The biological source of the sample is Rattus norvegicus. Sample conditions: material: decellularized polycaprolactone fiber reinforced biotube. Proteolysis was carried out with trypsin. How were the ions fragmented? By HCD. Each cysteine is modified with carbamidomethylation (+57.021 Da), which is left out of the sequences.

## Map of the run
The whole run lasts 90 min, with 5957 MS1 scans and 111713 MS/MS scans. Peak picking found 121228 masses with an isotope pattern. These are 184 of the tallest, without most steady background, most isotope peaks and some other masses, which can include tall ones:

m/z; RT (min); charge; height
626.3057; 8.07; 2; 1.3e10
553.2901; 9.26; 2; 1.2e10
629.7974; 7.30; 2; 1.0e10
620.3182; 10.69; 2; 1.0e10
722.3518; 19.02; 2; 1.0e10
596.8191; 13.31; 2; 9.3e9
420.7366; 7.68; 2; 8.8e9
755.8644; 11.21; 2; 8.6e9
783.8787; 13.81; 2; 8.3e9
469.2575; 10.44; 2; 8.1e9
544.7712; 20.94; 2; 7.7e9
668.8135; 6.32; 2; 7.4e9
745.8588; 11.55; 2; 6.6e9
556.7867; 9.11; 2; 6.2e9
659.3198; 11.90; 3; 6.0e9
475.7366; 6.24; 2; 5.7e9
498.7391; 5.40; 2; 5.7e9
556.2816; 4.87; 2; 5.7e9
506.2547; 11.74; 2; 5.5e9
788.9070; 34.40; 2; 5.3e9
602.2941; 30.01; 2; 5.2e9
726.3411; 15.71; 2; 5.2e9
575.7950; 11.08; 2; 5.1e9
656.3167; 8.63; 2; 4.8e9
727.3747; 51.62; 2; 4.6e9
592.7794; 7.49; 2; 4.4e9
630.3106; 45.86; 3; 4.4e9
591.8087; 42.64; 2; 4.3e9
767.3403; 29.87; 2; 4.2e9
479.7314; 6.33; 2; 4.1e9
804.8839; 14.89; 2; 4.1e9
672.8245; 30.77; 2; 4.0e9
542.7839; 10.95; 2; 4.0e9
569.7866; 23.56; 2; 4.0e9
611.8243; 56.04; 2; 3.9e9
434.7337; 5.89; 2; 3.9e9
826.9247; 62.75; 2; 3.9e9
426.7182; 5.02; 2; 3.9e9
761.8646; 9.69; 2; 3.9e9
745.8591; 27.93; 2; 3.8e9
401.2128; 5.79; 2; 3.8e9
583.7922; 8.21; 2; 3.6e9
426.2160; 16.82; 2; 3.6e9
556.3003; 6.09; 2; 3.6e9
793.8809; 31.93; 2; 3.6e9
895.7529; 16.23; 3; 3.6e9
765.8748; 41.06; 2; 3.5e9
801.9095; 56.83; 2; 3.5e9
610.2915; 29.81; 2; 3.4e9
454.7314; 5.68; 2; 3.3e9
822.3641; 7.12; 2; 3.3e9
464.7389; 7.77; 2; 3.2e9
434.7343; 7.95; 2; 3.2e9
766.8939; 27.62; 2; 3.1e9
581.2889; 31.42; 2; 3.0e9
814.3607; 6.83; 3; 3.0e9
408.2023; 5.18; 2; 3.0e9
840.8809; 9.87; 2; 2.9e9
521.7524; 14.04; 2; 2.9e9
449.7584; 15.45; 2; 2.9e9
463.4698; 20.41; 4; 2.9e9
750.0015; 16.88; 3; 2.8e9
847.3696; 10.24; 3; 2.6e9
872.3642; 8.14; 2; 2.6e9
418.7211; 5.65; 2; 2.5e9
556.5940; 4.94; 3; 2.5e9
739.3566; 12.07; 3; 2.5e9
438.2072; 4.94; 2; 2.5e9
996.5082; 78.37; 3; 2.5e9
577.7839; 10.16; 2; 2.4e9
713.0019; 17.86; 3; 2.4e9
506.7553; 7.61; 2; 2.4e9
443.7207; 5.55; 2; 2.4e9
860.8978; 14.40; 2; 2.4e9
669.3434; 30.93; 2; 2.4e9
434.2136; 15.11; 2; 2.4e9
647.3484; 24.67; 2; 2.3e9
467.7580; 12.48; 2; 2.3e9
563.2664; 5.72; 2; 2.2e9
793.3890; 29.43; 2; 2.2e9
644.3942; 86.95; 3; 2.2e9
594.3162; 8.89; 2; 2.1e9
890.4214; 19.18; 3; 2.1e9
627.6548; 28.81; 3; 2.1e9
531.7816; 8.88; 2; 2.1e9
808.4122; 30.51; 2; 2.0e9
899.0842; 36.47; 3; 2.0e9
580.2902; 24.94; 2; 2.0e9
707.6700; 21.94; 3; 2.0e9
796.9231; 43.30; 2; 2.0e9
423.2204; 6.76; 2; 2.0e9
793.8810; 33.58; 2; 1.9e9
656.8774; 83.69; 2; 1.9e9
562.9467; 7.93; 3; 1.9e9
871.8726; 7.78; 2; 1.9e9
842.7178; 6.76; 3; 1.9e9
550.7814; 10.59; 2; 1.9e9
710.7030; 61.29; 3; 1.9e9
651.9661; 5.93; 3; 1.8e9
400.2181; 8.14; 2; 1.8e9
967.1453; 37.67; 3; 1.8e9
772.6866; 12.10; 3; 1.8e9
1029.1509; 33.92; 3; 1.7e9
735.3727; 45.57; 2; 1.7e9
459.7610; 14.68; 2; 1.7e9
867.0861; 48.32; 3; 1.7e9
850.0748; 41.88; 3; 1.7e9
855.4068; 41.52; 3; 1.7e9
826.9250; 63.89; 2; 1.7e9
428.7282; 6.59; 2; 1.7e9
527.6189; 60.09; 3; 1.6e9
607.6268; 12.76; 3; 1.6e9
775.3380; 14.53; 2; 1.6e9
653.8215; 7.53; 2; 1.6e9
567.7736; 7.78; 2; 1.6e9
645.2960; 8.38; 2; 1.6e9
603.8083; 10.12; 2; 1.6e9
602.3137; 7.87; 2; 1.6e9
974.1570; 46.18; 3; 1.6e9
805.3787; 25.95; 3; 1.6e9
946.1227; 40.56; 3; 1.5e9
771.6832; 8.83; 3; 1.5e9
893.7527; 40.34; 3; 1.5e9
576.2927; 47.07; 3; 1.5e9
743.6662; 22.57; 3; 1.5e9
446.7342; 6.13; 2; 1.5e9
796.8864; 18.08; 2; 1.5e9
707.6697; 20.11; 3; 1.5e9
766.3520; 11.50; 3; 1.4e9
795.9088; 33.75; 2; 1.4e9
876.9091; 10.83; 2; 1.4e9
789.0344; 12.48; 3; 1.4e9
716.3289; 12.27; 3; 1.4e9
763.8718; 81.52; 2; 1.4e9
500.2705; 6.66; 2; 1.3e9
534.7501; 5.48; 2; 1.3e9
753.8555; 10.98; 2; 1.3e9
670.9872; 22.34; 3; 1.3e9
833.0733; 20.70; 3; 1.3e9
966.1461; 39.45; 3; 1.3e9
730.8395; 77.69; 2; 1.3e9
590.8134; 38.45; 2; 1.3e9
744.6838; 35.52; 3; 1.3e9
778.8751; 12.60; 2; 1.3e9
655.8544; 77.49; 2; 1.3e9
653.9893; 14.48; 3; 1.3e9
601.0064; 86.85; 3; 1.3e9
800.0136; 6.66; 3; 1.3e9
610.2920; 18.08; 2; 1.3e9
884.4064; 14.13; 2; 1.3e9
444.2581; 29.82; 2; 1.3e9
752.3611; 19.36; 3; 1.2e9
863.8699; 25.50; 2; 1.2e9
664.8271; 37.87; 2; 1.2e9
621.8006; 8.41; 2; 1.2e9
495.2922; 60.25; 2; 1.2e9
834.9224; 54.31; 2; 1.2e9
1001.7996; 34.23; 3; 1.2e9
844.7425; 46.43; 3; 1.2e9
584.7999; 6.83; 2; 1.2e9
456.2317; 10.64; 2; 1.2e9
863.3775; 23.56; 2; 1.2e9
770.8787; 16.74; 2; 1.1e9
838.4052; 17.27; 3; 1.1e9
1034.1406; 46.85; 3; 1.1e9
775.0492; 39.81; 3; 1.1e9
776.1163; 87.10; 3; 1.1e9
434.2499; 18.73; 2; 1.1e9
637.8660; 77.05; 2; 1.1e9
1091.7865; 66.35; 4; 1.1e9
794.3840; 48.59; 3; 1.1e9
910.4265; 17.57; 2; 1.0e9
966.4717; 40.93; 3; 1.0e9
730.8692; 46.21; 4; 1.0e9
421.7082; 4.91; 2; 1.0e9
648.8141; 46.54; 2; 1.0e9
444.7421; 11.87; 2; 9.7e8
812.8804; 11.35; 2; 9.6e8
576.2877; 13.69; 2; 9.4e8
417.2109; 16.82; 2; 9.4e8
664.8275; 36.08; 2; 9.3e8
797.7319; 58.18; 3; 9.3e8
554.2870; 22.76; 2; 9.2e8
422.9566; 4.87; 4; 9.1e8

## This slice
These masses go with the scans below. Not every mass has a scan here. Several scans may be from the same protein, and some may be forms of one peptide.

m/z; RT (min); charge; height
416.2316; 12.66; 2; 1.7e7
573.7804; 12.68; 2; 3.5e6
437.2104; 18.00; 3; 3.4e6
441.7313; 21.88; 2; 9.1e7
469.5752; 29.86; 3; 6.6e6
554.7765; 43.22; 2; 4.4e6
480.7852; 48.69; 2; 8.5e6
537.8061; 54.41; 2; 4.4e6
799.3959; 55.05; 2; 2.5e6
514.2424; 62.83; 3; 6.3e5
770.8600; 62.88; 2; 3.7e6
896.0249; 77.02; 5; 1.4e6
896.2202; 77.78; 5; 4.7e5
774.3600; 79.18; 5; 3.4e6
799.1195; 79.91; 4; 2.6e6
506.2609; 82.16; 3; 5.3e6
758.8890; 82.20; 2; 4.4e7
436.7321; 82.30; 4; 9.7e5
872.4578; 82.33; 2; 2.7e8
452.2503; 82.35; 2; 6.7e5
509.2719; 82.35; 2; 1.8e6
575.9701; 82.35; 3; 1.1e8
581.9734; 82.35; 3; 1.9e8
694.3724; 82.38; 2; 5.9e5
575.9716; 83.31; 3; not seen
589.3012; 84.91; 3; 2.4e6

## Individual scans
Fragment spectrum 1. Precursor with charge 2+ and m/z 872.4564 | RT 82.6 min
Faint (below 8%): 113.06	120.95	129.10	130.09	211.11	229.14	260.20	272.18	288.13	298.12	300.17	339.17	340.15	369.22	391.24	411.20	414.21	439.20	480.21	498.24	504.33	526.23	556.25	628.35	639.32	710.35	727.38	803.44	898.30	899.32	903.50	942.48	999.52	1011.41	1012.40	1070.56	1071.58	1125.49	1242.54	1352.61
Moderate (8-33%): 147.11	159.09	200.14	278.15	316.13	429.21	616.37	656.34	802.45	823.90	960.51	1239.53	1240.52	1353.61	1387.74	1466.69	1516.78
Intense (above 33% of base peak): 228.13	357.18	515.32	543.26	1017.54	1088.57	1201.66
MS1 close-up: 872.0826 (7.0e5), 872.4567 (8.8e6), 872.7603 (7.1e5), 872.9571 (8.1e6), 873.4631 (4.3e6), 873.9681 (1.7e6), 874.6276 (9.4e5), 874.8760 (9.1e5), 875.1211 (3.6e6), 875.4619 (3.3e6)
Explained peaks: y1-H2O (129.10), y1-NH3 (130.09), y1 (147.11), W immonium (159.09), a2 (200.14), b2-NH3 (211.11), b2 (228.13), y2 (260.20), int(WI-CO) (272.18), int(TW) (288.13), int(EW-H2O) (298.12), int(WI) (300.17), int(EW) (316.13), b3-H2O (339.17), b3-NH3 (340.15), b3 (357.18), int(PSAL) (369.22), int(LEW-H2O) (411.20), int(LEW) (429.21), y5 (515.32), b4-NH3 (526.23), b4 (543.26), y6 (616.37), b5-NH3 (639.32), b5 (656.34), b6-NH3 (710.35), b6 (727.38), y7 (802.45), y8 (903.50), y9 (960.51), y10-H2O (999.52), y10 (1017.54), y11-H2O (1070.56), y11 (1088.57), y12 (1201.66), y13 (1387.74), y14 (1516.78)
Best hit: NLEWIAGGTWTPSALK [0.99]
Source protein: Collagen alpha-2(VI) chain (Col6a2, A6JKC0)

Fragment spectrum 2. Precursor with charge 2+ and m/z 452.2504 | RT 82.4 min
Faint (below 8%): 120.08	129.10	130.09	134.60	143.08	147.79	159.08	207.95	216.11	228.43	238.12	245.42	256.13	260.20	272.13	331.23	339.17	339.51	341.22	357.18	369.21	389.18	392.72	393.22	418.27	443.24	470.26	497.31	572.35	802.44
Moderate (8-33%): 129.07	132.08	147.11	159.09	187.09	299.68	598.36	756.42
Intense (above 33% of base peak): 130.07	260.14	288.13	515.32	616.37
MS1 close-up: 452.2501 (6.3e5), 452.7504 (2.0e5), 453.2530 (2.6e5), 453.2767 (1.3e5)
Relative to scan 1, the neutral mass is about 840.41 Da lighter. The two peak together, so the shorter may have broken off the longer in the ion source. The peaks in common include scan 1's y1, y2, y5, y6 and y7.
Explained peaks: y1-H2O (129.10), y1-NH3 (130.09), y1 (147.11), int(SA) (159.08), W immonium (159.09), int(PSA-H2O) (238.12), int(PSA) (256.13), a2 (260.14), y2 (260.20), b2 (288.13), y6-H2O++ (299.68), y3 (331.23), int(TPSA) (357.18), int(PSAL) (369.21), b3 (389.18), y7-H2O++ (392.72), y7-NH3++ (393.22), y4 (418.27), prec-H2O++ (443.24), y5-H2O (497.31), y5 (515.32), y6-H2O (598.36), y6 (616.37), y7 (802.44)
Best hit: TWTPSALK [0.99]
Source protein: Collagen alpha-2(VI) chain (Col6a2, A6JKC0)

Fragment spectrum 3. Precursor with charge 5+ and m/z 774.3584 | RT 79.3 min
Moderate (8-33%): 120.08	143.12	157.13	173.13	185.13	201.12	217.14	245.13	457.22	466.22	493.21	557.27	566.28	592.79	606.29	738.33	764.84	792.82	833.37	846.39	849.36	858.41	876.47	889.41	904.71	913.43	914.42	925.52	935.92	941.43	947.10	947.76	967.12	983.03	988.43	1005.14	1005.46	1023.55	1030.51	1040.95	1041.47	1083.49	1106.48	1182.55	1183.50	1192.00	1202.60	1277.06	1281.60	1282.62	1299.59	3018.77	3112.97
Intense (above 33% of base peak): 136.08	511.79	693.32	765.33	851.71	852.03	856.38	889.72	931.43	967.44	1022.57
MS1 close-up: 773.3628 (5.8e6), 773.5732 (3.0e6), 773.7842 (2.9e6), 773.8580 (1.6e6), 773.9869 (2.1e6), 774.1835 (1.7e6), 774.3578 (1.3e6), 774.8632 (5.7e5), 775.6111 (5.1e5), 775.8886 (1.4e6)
Explained peaks: F immonium (120.08), Y immonium (136.08), a2 (157.13), int(VT-CO) (173.13), b2 (185.13), int(VT) (201.12), b8-H2O++ (457.22), b8++ (466.22), y4 (493.21), b10-H2O++ (557.27), b10++ (566.28), b11-H2O++ (592.79), y5 (606.29), y6 (693.32), y22+++ (851.71), y7 (856.38), y23+++ (889.41), b8-H2O (913.43), b8-NH3 (914.42), b8 (931.43), b9 (1030.51), y20-NH3++ (1183.50), y20++ (1192.00), b11 (1202.60), y22++ (1277.06), y11-H2O (1281.60), y11 (1299.59)
Best hit: ALCDRDVTVTAIGIGDMFHETHESENLYSIACDK [0.90]
Source protein: Collagen alpha-2(VI) chain (Col6a2, A6JKC0)

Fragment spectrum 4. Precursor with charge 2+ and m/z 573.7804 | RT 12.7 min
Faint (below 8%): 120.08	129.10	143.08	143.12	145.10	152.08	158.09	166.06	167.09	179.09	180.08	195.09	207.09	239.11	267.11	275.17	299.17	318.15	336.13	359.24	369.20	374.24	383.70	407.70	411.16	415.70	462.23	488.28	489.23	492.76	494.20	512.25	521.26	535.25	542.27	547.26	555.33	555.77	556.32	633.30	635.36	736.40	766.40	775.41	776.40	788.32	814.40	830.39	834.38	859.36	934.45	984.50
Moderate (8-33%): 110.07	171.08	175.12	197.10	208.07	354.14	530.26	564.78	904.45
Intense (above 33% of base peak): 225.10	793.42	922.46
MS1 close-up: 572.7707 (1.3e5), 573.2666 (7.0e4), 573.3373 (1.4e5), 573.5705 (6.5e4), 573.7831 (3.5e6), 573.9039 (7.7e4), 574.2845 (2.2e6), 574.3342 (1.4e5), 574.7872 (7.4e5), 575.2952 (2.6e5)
Explained peaks: H immonium (110.07), F immonium (120.08), y1-NH3 (158.09), y1 (175.12), a2 (197.10), b2-H2O (207.09), b2 (225.10), int(HE-CO) (239.11), int(HE) (267.11), b3-H2O (336.13), b3 (354.14), y3 (359.24), b4 (411.16), y4 (488.28), b5-H2O (494.20), y9-H2O++ (521.26), y9++ (530.26), prec-H2O++ (564.78), y5 (635.36), y6 (736.40), y7-H2O (775.41), y7-NH3 (776.40), b7 (788.32), y7 (793.42), b8 (859.36), y8-H2O (904.45), y8 (922.46)
Best hit: SHEGTFEAIR [0.99]
Source protein: Collagen alpha-2(VI) chain (Col6a2, A6JKC0)

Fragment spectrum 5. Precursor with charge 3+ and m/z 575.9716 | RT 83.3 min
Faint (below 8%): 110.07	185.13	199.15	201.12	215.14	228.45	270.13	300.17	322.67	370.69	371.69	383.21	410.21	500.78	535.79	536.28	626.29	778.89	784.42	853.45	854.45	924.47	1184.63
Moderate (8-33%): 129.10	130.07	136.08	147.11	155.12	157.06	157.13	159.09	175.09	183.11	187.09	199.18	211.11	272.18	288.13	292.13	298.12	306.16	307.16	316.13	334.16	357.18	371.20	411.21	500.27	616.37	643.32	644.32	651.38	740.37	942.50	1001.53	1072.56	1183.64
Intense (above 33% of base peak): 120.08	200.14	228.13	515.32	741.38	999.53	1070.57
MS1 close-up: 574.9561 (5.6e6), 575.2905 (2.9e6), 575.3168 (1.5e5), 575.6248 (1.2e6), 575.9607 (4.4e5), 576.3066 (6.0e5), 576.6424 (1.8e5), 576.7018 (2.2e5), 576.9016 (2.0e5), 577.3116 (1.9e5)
Against scan 1, the neutral mass is about 18.01 Da lighter. Recurring here: scan 1's b2, b3, y1, y5 and y6. Moved by the same mass: that scan's y9 to 942.50, y10 to 999.53, y11 to 1070.57, y12 to 1183.64.
Explained peaks: y1-H2O (129.10), y1 (147.11), int(IA-CO) (157.13), W immonium (159.09), int(IA) (185.13), a2 (200.14), y4-NH3++ (201.12), b2-NH3 (211.11), b2 (228.13), int(T[Dehydrated]W) (270.13), int(WT) (288.13), y6-NH3++ (300.17), b3 (357.18), y10++ (500.27), y5 (515.32), y11++ (535.79), y6 (616.37), y14-NH3++ (741.38), b9 (924.47), y9 (942.50), y10 (999.53), y11 (1070.57), y12 (1183.64)
Best hit: NLEWIAGGT[Dehydrated]WTPSALK [0.85]
Source protein: Collagen alpha-2(VI) chain (Col6a2, A6JKC0)

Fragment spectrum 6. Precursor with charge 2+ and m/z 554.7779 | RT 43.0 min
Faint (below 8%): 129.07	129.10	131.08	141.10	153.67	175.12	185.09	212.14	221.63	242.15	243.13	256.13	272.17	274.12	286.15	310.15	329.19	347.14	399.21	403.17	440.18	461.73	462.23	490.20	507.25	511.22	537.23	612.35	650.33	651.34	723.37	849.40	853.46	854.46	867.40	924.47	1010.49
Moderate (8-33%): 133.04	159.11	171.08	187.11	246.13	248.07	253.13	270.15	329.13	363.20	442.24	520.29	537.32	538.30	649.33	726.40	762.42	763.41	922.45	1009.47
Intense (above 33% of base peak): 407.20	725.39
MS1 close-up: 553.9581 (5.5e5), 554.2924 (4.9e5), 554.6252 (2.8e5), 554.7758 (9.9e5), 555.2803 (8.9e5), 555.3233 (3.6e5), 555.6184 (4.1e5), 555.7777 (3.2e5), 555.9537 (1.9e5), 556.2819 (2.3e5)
Explained peaks: C(cam) immonium (133.04), a2 (159.11), b2 (187.11), int(LE) (243.13), int(SC) (248.07), y2 (253.13), y3 (310.15), b3-H2O (329.13), b3 (347.14), int(CLE) (403.17), y4 (407.20), y8++ (461.73), y8++ isotope (462.23), int(SCLE) (490.20), y5 (520.29), y6 (649.33), y7 (762.42), y8 (922.45), y9 (1009.47)
Best hit: VSCLEIPGPH [0.99]
Source protein: Collagen alpha-2(VI) chain (Col6a2, A6JKC0)

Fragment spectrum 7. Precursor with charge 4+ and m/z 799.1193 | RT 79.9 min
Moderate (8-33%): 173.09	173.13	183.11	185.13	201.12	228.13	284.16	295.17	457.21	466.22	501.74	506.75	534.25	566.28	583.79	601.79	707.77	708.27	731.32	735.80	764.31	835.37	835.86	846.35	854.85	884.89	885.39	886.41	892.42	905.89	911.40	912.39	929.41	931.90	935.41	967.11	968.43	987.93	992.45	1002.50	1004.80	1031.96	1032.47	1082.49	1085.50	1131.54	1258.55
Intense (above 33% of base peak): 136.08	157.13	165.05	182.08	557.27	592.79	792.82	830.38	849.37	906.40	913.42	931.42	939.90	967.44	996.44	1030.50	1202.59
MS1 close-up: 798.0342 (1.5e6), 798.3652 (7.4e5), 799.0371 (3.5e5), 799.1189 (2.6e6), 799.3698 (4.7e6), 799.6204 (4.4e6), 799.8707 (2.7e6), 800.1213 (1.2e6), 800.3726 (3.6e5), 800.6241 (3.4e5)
Against scan 3, this peptide measures about 674.31 Da lighter. Recurring here: scan 3's b2, b8, b8++, b9, b10++ and b11. Shifted by that mass, divided by the ion's charge: that scan's y20++ to 854.85 (y14++ here), y22++ to 939.90 (y16++ here).
Explained peaks: Y immonium (136.08), a2 (157.13), int(TA) (173.09), int(VT-CO) (173.13), y1 (182.08), int(VT-H2O) (183.11), b2 (185.13), int(VT) (201.12), int(NL) (228.13), y2 (295.17), b8-H2O++ (457.21), b8++ (466.22), b9-H2O++ (506.75), b10-H2O++ (557.27), b10++ (566.28), b11-H2O++ (592.79), b11++ (601.79), b6 (731.32), b7 (830.38), y14-NH3++ (846.35), y14++ (854.85), b17-NH3++ (886.41), y15++ (911.40), b8-H2O (913.42), b8 (931.42), y16++ (939.90), b26+++ (967.11), b26+++ isotope (967.44), y17-NH3++ (987.93), y8 (992.45), y17++ (996.44), b27+++ (1004.80), b9 (1030.50), y18++ (1031.96), y19++ (1082.49), b10 (1131.54), b11 (1202.59), y10 (1258.55)
Best hit: ALCDRDVTVTAIGIGDMFHETHESENLY [0.99]
Source protein: Collagen alpha-2(VI) chain (Col6a2, A6JKC0)

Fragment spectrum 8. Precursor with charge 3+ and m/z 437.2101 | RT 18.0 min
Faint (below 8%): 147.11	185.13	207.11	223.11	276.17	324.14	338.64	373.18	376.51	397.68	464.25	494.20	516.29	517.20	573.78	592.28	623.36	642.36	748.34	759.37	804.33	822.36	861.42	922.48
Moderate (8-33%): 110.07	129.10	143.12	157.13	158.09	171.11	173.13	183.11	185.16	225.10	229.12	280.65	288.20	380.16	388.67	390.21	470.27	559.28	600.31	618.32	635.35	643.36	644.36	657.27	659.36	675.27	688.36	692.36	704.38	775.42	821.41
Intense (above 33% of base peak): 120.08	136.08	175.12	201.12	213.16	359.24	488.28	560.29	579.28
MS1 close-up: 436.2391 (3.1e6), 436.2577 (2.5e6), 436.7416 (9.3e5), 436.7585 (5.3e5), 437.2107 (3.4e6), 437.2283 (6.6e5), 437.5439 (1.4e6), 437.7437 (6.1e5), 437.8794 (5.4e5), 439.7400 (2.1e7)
Compared with scan 4, this peptide measures about 163.06 Da heavier. Recurring here: scan 4's y1, y3, y4 and y5. Moved by the same mass: that scan's b3 to 517.20 (b4 here).
Explained peaks: H immonium (110.07), F immonium (120.08), Y immonium (136.08), int(AI-CO) (157.13), y1-NH3 (158.09), y1 (175.12), int(AI) (185.13), a2 (223.11), int(SH) (225.10), y2 (288.20), y3 (359.24), y4-H2O (470.27), y4 (488.28), b4 (517.20), y10++ (573.78), y5-NH3 (618.32), y5 (635.35), b6-H2O (657.27), b6 (675.27), y7-H2O (775.42), b7-H2O (804.33)
Best hit: YSHEGTFEAIR [0.99]
Source protein: Collagen alpha-2(VI) chain (Col6a2, A6JKC0)

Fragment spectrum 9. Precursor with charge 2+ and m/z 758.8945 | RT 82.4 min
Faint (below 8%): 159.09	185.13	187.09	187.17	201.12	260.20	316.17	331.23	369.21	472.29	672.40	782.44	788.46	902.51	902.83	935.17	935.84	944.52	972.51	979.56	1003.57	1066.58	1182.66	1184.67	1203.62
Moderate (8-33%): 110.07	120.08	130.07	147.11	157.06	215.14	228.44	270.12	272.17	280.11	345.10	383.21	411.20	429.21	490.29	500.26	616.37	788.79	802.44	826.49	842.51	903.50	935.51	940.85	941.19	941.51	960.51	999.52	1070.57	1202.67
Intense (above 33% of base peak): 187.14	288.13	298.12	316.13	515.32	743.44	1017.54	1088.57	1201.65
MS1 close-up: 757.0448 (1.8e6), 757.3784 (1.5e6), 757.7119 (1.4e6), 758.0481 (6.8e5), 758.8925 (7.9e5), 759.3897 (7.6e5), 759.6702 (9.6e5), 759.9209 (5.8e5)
Relative to scan 1, the neutral mass is about 227.12 Da lighter. Shared peaks include scan 1's y5, y6, y7, y8, y9, y10, y11 and y12. Moved by the same mass: scan 1's b4 to 316.13 (b2 here), b5 to 429.21 (b3 here), b6 to 500.26 (b4 here).
Explained peaks: y1 (147.11), W immonium (159.09), int(IA) (185.13), y2 (260.20), a2 (288.13), b2-H2O (298.12), b2 (316.13), y3 (331.23), int(PSAL) (369.21), b3-H2O (411.20), b3 (429.21), b4 (500.26), y5 (515.32), y6 (616.37), y7 (802.44), y8 (903.50), y9 (960.51), y10-H2O (999.52), y10 (1017.54), y11-H2O (1070.57), y11 (1088.57), y12 (1201.65)
Best hit: EWIAGGTWTPSALK [0.99]
Source protein: Collagen alpha-2(VI) chain (Col6a2, A6JKC0)

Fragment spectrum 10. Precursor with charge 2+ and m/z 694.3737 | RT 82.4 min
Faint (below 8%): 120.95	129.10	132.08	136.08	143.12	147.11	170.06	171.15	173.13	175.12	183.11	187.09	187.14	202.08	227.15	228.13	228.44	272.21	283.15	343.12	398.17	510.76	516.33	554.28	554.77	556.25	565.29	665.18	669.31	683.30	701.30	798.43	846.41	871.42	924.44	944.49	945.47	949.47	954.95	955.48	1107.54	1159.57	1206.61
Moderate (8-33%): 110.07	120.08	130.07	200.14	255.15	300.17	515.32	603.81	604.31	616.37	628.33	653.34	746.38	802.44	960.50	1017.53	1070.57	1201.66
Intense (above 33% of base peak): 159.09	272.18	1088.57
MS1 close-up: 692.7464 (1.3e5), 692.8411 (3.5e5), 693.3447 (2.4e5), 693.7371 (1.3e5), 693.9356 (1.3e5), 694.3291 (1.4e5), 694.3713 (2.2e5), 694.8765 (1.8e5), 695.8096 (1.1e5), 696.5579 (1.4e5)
Against scan 9, the neutral mass is about 129.04 Da lighter. The peaks in common include that scan's y1, y5, y6, y7, y9, y10, y11 and y12. Moved by the same mass: scan 9's b3 to 300.17 (b2 here).
Explained peaks: y1-H2O (129.10), y1 (147.11), W immonium (159.09), a2 (272.18), b2 (300.17), y5 (515.32), y6 (616.37), y7 (802.44), y9 (960.50), y10 (1017.53), y11-H2O (1070.57), y11 (1088.57), y12 (1201.66)
Best hit: WIAGGTWTPSALK [0.99]
Source protein: Collagen alpha-2(VI) chain (Col6a2, A6JKC0)

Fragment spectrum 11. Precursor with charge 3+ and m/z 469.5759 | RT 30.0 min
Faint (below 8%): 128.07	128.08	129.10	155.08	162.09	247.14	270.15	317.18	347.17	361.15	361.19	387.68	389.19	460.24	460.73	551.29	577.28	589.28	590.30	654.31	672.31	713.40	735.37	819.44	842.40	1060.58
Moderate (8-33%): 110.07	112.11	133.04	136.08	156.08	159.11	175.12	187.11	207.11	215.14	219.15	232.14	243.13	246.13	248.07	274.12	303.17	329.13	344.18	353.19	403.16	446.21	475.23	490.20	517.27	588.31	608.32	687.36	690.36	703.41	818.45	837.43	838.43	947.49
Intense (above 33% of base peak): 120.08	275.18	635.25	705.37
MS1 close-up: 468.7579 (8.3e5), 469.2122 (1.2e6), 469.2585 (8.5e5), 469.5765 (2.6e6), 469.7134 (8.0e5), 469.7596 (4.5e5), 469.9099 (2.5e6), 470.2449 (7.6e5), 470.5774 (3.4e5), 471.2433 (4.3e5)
Compared with scan 6, this peptide measures about 298.16 Da heavier. Shared peaks include that scan's b2. Moved by the same mass: scan 6's y2 to 551.29 (y5 here), y3 to 608.32 (y6 here), y4 to 705.37 (y7 here), y5 to 818.45 (y8 here), y6 to 947.49 (y9 here).
Explained peaks: H immonium (110.07), y1-H2O (129.10), C(cam) immonium (133.04), a2 (159.11), b2 (187.11), y2-NH3 (243.13), y3 (317.18), b3-H2O (329.13), y7++ (353.19), int(SCL) (361.15), int(PGPH) (389.19), int(CLE) (403.16), int(PGPHG) (446.21), int(SCLE) (490.20), y5 (551.29), y6 (608.32), y7 (705.37), y8 (818.45), y9 (947.49), y10 (1060.58)
Best hit: VSCLEIPGPHGP[Oxidation]K [0.70]
Source protein: Collagen alpha-2(VI) chain (Col6a2, A6JKC0), if the peptide is right

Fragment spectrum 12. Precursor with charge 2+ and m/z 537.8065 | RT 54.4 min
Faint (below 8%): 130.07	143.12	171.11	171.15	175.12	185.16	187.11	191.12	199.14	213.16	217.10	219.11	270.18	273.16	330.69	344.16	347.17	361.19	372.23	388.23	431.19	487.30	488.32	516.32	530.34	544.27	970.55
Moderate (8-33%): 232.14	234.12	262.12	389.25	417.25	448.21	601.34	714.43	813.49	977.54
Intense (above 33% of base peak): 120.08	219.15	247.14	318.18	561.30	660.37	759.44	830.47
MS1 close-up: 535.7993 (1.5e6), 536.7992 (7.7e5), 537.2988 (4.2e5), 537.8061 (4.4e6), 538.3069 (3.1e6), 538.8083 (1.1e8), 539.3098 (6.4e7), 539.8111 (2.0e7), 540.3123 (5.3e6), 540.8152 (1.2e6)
Explained peaks: F immonium (120.08), y1 (175.12), a2 (234.12), b2 (262.12), b3-NH3 (344.16), b3 (361.19), y3 (388.23), y4 (487.30), y5 (601.34), y6 (714.43), y7 (813.49)
Best hit: NFVINVVNR [0.99]
Source protein: Collagen alpha-2(VI) chain (Col6a2, A6JKC0)

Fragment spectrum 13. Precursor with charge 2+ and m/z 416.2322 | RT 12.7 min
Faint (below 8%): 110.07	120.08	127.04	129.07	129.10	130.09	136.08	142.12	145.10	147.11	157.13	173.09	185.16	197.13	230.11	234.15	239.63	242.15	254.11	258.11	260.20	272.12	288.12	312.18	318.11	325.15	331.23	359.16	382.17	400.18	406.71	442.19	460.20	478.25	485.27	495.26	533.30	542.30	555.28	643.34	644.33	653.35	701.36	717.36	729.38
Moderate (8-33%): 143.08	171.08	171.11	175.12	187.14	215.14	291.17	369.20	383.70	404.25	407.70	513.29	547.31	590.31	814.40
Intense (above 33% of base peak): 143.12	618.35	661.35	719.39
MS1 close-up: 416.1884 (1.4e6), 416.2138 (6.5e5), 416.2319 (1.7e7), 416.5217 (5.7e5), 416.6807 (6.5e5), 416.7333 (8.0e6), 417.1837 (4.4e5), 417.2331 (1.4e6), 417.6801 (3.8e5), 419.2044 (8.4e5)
Explained peaks: y1-H2O (129.10), y1-NH3 (130.09), a2 (143.12), y1 (147.11), b2 (171.11), y2 (234.15), b3 (242.15), int(AGE) (258.11), y3 (291.17), y4 (404.25), y5 (533.30), y6 (590.31), y7-H2O (643.34), y7 (661.35)
Best hit: GLAGEIGSK [0.99]
Source protein: Collagen alpha-2(VI) chain (Col6a2, A6JKC0)

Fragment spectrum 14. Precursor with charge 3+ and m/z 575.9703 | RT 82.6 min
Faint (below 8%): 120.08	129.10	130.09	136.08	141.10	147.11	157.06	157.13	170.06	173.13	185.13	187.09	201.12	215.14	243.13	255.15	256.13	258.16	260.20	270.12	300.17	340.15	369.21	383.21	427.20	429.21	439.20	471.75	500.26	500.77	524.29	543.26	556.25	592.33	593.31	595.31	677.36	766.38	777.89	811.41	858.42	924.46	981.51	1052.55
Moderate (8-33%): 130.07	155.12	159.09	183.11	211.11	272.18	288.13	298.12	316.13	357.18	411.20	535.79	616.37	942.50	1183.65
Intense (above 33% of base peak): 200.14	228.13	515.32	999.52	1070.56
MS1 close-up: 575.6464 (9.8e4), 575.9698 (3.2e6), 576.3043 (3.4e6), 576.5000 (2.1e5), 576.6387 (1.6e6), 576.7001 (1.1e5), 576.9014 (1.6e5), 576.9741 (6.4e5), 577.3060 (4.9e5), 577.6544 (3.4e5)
Explained peaks: none made
Best hit: unknown

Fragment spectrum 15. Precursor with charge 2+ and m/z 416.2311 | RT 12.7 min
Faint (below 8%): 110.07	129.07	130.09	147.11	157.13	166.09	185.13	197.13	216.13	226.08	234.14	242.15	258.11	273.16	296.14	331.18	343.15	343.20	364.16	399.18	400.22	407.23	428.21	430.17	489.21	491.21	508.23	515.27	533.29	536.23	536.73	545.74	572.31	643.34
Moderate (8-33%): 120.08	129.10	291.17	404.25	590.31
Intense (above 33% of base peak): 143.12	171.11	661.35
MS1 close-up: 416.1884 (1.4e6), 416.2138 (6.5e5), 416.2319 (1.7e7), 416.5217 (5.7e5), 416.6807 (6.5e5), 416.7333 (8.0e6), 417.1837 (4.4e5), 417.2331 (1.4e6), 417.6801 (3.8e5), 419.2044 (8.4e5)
The same precursor as scan 13 and at about the same time. The peaks in common include that scan's b3, y1, y2, y3, y4, y5, y6 and y7.
Explained peaks: int(AG) (129.07), y1-H2O (129.10), y1-NH3 (130.09), a2 (143.12), y1 (147.11), int(LA-CO) (157.13), b2 (171.11), int(LA) (185.13), y2-H2O (216.13), y2 (234.14), b3 (242.15), int(AGE) (258.11), y3-H2O (273.16), y3 (291.17), y7++ (331.18), a5 (400.22), y4 (404.25), prec-H2O++ (407.23), b5 (428.21), y5 (533.29), y6-H2O (572.31), y6 (590.31), y7-H2O (643.34), y7 (661.35)
Best hit: GLAGEIGSK [0.99]
Source protein: Collagen alpha-2(VI) chain (Col6a2, A6JKC0)

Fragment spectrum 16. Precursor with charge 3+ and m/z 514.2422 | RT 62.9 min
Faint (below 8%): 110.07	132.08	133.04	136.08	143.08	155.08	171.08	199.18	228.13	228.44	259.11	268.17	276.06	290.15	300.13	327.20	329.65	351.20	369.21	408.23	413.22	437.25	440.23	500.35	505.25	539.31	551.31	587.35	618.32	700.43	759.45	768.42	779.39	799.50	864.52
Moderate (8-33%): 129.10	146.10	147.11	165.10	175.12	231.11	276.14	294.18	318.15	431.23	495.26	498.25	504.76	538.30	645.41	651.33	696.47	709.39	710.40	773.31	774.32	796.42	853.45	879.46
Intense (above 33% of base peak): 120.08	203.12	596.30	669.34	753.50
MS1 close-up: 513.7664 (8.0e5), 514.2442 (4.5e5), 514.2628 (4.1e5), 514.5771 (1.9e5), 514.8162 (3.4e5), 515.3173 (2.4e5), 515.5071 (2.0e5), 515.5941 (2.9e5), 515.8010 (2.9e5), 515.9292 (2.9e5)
Explained peaks: C(cam) immonium (133.04), Y immonium (136.08), b2 (155.08), y1 (175.12), b3 (268.17), b4-H2O (351.20), b4 (369.21), y3 (437.25), b5 (498.25), y4 (538.30), y5-H2O (651.33), y5 (669.34), y6 (768.42), b7 (773.31)
Best hit: PGLTECDVMTYVR [0.99]
Source protein: Collagen alpha-2(VI) chain (Col6a2, A6JKC0)

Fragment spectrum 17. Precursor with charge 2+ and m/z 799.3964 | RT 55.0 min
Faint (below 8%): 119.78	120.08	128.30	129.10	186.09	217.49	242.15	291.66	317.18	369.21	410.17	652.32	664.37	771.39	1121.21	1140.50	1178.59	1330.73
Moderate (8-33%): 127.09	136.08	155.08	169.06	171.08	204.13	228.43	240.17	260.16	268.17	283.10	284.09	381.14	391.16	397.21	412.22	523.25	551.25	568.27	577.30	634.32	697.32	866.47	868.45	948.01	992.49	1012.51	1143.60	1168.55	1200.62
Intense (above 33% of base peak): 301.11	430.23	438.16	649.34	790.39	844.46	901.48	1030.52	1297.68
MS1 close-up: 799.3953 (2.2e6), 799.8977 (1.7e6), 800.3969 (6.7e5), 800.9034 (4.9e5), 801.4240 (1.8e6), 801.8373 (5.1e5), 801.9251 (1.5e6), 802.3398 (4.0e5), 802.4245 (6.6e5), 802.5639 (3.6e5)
Explained peaks: F immonium (120.08), int(PG-CO) (127.09), y1-H2O (129.10), int(PG) (155.08), b2-NH3 (169.06), int(P[Oxidation]G) (171.08), b2 (186.09), y2-H2O (242.15), y2 (260.16), int(PGI) (268.17), b3-H2O (283.10), b3-NH3 (284.09), b3 (301.11), y3 (317.18), b4-NH3 (381.14), y4-H2O (412.22), y4 (430.23), b5-NH3 (438.16), b6-NH3 (551.25), b6 (568.27), y5 (577.30), y6 (634.32), y13++ (649.34), b7 (697.32), prec-H2O++ (790.39), y8 (844.46), y9 (901.48), y10-H2O (1012.51), y10 (1030.52), y11 (1143.60), b12 (1168.55), y12 (1200.62), y13 (1297.68)
Best hit: QGDPGIEGPIGFP[Oxidation]GP[Oxidation]K [0.75]
Source protein: Collagen alpha-2(VI) chain (Col6a2, A6JKC0), if the peptide is right

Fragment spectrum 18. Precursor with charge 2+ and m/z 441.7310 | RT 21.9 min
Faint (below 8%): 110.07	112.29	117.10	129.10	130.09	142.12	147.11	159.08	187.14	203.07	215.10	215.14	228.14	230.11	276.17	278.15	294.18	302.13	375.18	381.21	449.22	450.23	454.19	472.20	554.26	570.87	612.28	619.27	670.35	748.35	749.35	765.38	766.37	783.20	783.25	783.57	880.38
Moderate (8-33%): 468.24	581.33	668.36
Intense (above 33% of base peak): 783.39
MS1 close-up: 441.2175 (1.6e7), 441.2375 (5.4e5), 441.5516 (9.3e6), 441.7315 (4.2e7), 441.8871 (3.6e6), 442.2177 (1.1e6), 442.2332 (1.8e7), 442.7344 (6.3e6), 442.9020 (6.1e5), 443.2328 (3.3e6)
Explained peaks: y1-H2O (129.10), y1-NH3 (130.09), y1 (147.11), int(N[Deamidated]S) (203.07), b2 (215.10), y2-H2O (276.17), y2 (294.18), b3 (302.13), y3 (381.21), y4-H2O (450.23), y4 (468.24), y5 (581.33), y6 (668.36), y7-H2O (765.38), y7-NH3 (766.37), y7 (783.39)
Best hit: VN[Deamidated]SLSSFK [0.99]
Source protein: Collagen alpha-2(VI) chain (Col6a2, A6JKC0)

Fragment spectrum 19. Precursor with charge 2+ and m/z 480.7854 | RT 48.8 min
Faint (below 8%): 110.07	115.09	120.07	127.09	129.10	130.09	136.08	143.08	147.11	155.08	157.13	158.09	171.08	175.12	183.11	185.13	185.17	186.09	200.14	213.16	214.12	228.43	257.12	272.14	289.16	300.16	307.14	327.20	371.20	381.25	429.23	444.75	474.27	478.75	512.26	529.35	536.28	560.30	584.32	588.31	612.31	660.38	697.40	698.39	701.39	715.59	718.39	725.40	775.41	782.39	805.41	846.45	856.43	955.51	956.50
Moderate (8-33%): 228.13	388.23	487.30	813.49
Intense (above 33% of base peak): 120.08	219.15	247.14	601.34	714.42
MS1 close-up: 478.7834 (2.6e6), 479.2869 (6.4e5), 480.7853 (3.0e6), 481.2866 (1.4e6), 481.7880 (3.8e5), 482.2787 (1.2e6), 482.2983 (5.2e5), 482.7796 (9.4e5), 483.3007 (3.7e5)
Against scan 12, the neutral mass is about 114.04 Da lighter. Recurring here: scan 12's y1, y3, y4, y5, y6 and y7. Moved by the same mass: that scan's b3 to 247.14 (b2 here).
Explained peaks: F immonium (120.08), y1-NH3 (158.09), y1 (175.12), int(VI-CO) (185.17), int(IN-CO) (200.14), int(VI) (213.16), int(NV) (214.12), a2 (219.15), int(IN) (228.13), b2 (247.14), y2-NH3 (272.14), y2 (289.16), int(VIN) (327.20), y3-NH3 (371.20), y3 (388.23), b4 (474.27), y4 (487.30), y5-NH3 (584.32), y5 (601.34), y6-NH3 (697.40), y6 (714.42), y7 (813.49)
Best hit: FVINVVNR [0.99]
Source protein: Collagen alpha-2(VI) chain (Col6a2, A6JKC0)

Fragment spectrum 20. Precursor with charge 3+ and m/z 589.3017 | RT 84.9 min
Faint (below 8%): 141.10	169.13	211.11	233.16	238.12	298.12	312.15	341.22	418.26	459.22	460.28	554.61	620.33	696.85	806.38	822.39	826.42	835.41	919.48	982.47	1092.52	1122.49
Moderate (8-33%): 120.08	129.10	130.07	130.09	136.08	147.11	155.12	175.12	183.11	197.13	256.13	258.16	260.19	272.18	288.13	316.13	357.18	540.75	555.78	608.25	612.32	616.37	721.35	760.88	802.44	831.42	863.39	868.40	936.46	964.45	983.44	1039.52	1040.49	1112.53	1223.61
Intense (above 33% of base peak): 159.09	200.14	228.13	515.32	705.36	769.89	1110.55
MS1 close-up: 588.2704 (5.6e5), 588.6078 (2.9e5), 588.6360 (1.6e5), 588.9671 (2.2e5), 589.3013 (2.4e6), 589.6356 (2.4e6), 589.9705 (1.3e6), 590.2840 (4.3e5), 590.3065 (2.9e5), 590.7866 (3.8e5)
Explained peaks: none made
Best hit: unassigned

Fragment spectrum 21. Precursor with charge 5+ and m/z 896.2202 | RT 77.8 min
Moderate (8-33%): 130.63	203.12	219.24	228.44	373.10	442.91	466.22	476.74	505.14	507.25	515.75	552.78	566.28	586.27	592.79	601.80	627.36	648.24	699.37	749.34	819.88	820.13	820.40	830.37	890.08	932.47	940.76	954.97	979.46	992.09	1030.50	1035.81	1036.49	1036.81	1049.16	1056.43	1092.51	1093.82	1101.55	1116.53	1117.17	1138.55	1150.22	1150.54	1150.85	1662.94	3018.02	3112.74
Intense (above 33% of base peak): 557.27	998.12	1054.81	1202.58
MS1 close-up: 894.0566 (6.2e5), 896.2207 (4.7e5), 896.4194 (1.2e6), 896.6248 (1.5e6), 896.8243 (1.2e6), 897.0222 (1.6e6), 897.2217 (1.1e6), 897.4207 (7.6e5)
Relative to scan 3, this peptide measures about 609.31 Da heavier. Shared peaks include scan 3's b8++, b9, b10++ and b11. Moved by the same mass, divided by the ion's charge: that scan's y22+++ to 1054.81 (y27+++ here), y23+++ to 1092.51 (y28+++ here).
Explained peaks: b8++ (466.22), y8-NH3++ (507.25), b9++ (515.75), b10-H2O++ (557.27), b10++ (566.28), b11-H2O++ (592.79), b11++ (601.80), y5 (627.36), b16-H2O++ (820.40), b7 (830.37), y23+++ (940.76), y16++ (954.97), y25+++ (998.12), b9 (1030.50), y26+++ (1035.81), y27+++ (1054.81), y28+++ (1092.51), y9 (1101.55), y19++ (1138.55), b11 (1202.58)
Best hit: ALCDRDVTVTAIGIGDMFHETHESEN[Deamidated]LYSIACDKPQQVR [0.75]
Source protein: Collagen alpha-2(VI) chain (Col6a2, A6JKC0), if the peptide is right

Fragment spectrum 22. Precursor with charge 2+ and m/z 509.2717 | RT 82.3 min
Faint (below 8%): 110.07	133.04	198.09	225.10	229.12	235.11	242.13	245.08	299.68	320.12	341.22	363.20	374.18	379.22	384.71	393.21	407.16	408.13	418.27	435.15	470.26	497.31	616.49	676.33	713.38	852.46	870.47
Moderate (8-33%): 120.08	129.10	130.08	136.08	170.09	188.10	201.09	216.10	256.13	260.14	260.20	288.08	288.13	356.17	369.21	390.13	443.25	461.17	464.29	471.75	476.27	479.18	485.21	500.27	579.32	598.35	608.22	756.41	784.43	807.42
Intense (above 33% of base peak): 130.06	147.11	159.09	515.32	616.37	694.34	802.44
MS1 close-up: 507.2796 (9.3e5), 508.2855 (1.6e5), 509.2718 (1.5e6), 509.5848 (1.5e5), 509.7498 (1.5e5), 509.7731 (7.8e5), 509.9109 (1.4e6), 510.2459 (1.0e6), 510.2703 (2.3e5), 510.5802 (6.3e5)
Compared with scan 2, the neutral mass is about 114.04 Da heavier. The two peak together, so the shorter may have broken off the longer in the ion source. The peaks in common include that scan's y1, y2, y4, y5, y6 and y7.
Explained peaks: y1-H2O (129.10), y1-NH3 (130.08), y1 (147.11), W immonium (159.09), a3 (188.10), b3-H2O (198.09), b3 (216.10), int(PSA) (256.13), int(TW-CO) (260.14), y2 (260.20), int(TW) (288.13), y6-H2O++ (299.68), int(PSAL) (369.21), y7-NH3++ (393.21), y4 (418.27), y8-H2O++ (443.25), y9-H2O++ (471.75), b5-H2O (485.21), y5-H2O (497.31), prec-H2O++ (500.27), y5 (515.32), y6-H2O (598.35), y6 (616.37), y7-H2O (784.43), y7 (802.44)
Best hit: GGTWTPSALK [0.99]
Source protein: Collagen alpha-2(VI) chain (Col6a2, A6JKC0)

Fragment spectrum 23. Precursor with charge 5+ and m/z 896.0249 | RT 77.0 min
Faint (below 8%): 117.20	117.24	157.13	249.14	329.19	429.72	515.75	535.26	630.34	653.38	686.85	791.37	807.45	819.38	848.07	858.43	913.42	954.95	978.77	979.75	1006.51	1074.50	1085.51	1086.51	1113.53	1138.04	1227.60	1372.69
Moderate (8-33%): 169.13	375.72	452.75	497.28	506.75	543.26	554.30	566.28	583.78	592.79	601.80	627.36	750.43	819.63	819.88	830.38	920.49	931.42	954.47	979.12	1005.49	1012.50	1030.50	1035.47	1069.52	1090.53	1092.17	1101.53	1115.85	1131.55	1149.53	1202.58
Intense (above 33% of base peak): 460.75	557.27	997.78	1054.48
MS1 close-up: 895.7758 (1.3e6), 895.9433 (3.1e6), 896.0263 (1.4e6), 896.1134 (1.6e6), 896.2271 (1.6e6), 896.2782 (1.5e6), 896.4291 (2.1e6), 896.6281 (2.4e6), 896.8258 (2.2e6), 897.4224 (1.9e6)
Relative to scan 3, this peptide measures about 608.33 Da heavier. The peaks in common include that scan's b8, b9, b10++ and b11. Moved by the same mass, divided by the ion's charge: scan 3's y4 to 1101.53 (y9 here), y22+++ to 1054.48 (y27+++ here), y23+++ to 1092.17 (y28+++ here).
Explained peaks: a2 (157.13), b9-H2O++ (506.75), b9++ (515.75), b10-H2O++ (557.27), b10++ (566.28), b11-H2O++ (592.79), b11++ (601.80), y5 (627.36), b13++ (686.85), b7 (830.38), b8-H2O (913.42), b8 (931.42), y16++ (954.47), y24+++ (978.77), y25+++ (997.78), b9-H2O (1012.50), b9 (1030.50), y26+++ (1035.47), y27+++ (1054.48), y28+++ (1092.17), y9 (1101.53), b10-H2O (1113.53), y29+++ (1115.85), b10 (1131.55), y19++ (1138.04), b31+++ (1149.53), b11 (1202.58), b13 (1372.69)
Best hit: ALCDRDVTVTAIGIGDMFHETHESENLYSIACDKPQQVR [0.90]
Source protein: Collagen alpha-2(VI) chain (Col6a2, A6JKC0)

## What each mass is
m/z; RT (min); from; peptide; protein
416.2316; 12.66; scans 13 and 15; GLAGEIGSK; Col6a2
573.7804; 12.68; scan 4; SHEGTFEAIR; Col6a2
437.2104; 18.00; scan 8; YSHEGTFEAIR; Col6a2
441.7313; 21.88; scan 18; VN[Deamidated]SLSSFK; Col6a2
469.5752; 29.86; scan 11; VSCLEIPGPHGP[Oxidation]K (uncertain); Col6a2, if the peptide is right
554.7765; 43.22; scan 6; VSCLEIPGPH; Col6a2
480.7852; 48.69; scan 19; FVINVVNR; Col6a2
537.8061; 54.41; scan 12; NFVINVVNR; Col6a2
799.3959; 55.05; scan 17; QGDPGIEGPIGFP[Oxidation]GP[Oxidation]K (uncertain); Col6a2, if the peptide is right
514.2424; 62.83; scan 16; PGLTECDVMTYVR; Col6a2
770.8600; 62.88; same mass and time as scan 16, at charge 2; PGLTECDVMTYVR; Col6a2
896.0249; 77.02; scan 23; ALCDRDVTVTAIGIGDMFHETHESENLYSIACDKPQQVR; Col6a2
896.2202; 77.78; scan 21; ALCDRDVTVTAIGIGDMFHETHESEN[Deamidated]LYSIACDKPQQVR (uncertain); Col6a2, if the peptide is right
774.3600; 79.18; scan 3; ALCDRDVTVTAIGIGDMFHETHESENLYSIACDK; Col6a2
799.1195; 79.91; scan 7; ALCDRDVTVTAIGIGDMFHETHESENLY; Col6a2
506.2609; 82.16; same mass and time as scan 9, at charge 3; EWIAGGTWTPSALK; Col6a2
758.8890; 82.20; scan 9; EWIAGGTWTPSALK; Col6a2
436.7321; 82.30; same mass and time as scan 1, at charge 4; NLEWIAGGTWTPSALK; Col6a2
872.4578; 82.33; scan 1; NLEWIAGGTWTPSALK; Col6a2
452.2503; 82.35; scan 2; TWTPSALK; Col6a2
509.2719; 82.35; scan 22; GGTWTPSALK; Col6a2
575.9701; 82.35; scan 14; unlabelled; -
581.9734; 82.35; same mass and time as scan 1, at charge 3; NLEWIAGGTWTPSALK; Col6a2
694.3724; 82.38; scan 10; WIAGGTWTPSALK; Col6a2
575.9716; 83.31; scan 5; NLEWIAGGT[Dehydrated]WTPSALK; Col6a2
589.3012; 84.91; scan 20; unlabelled; -

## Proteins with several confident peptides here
- Scans 1, 2, 3, 4, 5, 6, 7, 8, 9, 10, 12, 13, 15, 16, 18, 19, 22 and 23: 16 peptides of Collagen alpha-2(VI) chain (Col6a2, A6JKC0). These scans cover residues 257-266, 462-470, 595-607, 644-652, 673-683, 689-696, 701-716 and 754-792 of its 1027 residues. Scans 11, 17 and 21 may belong here too.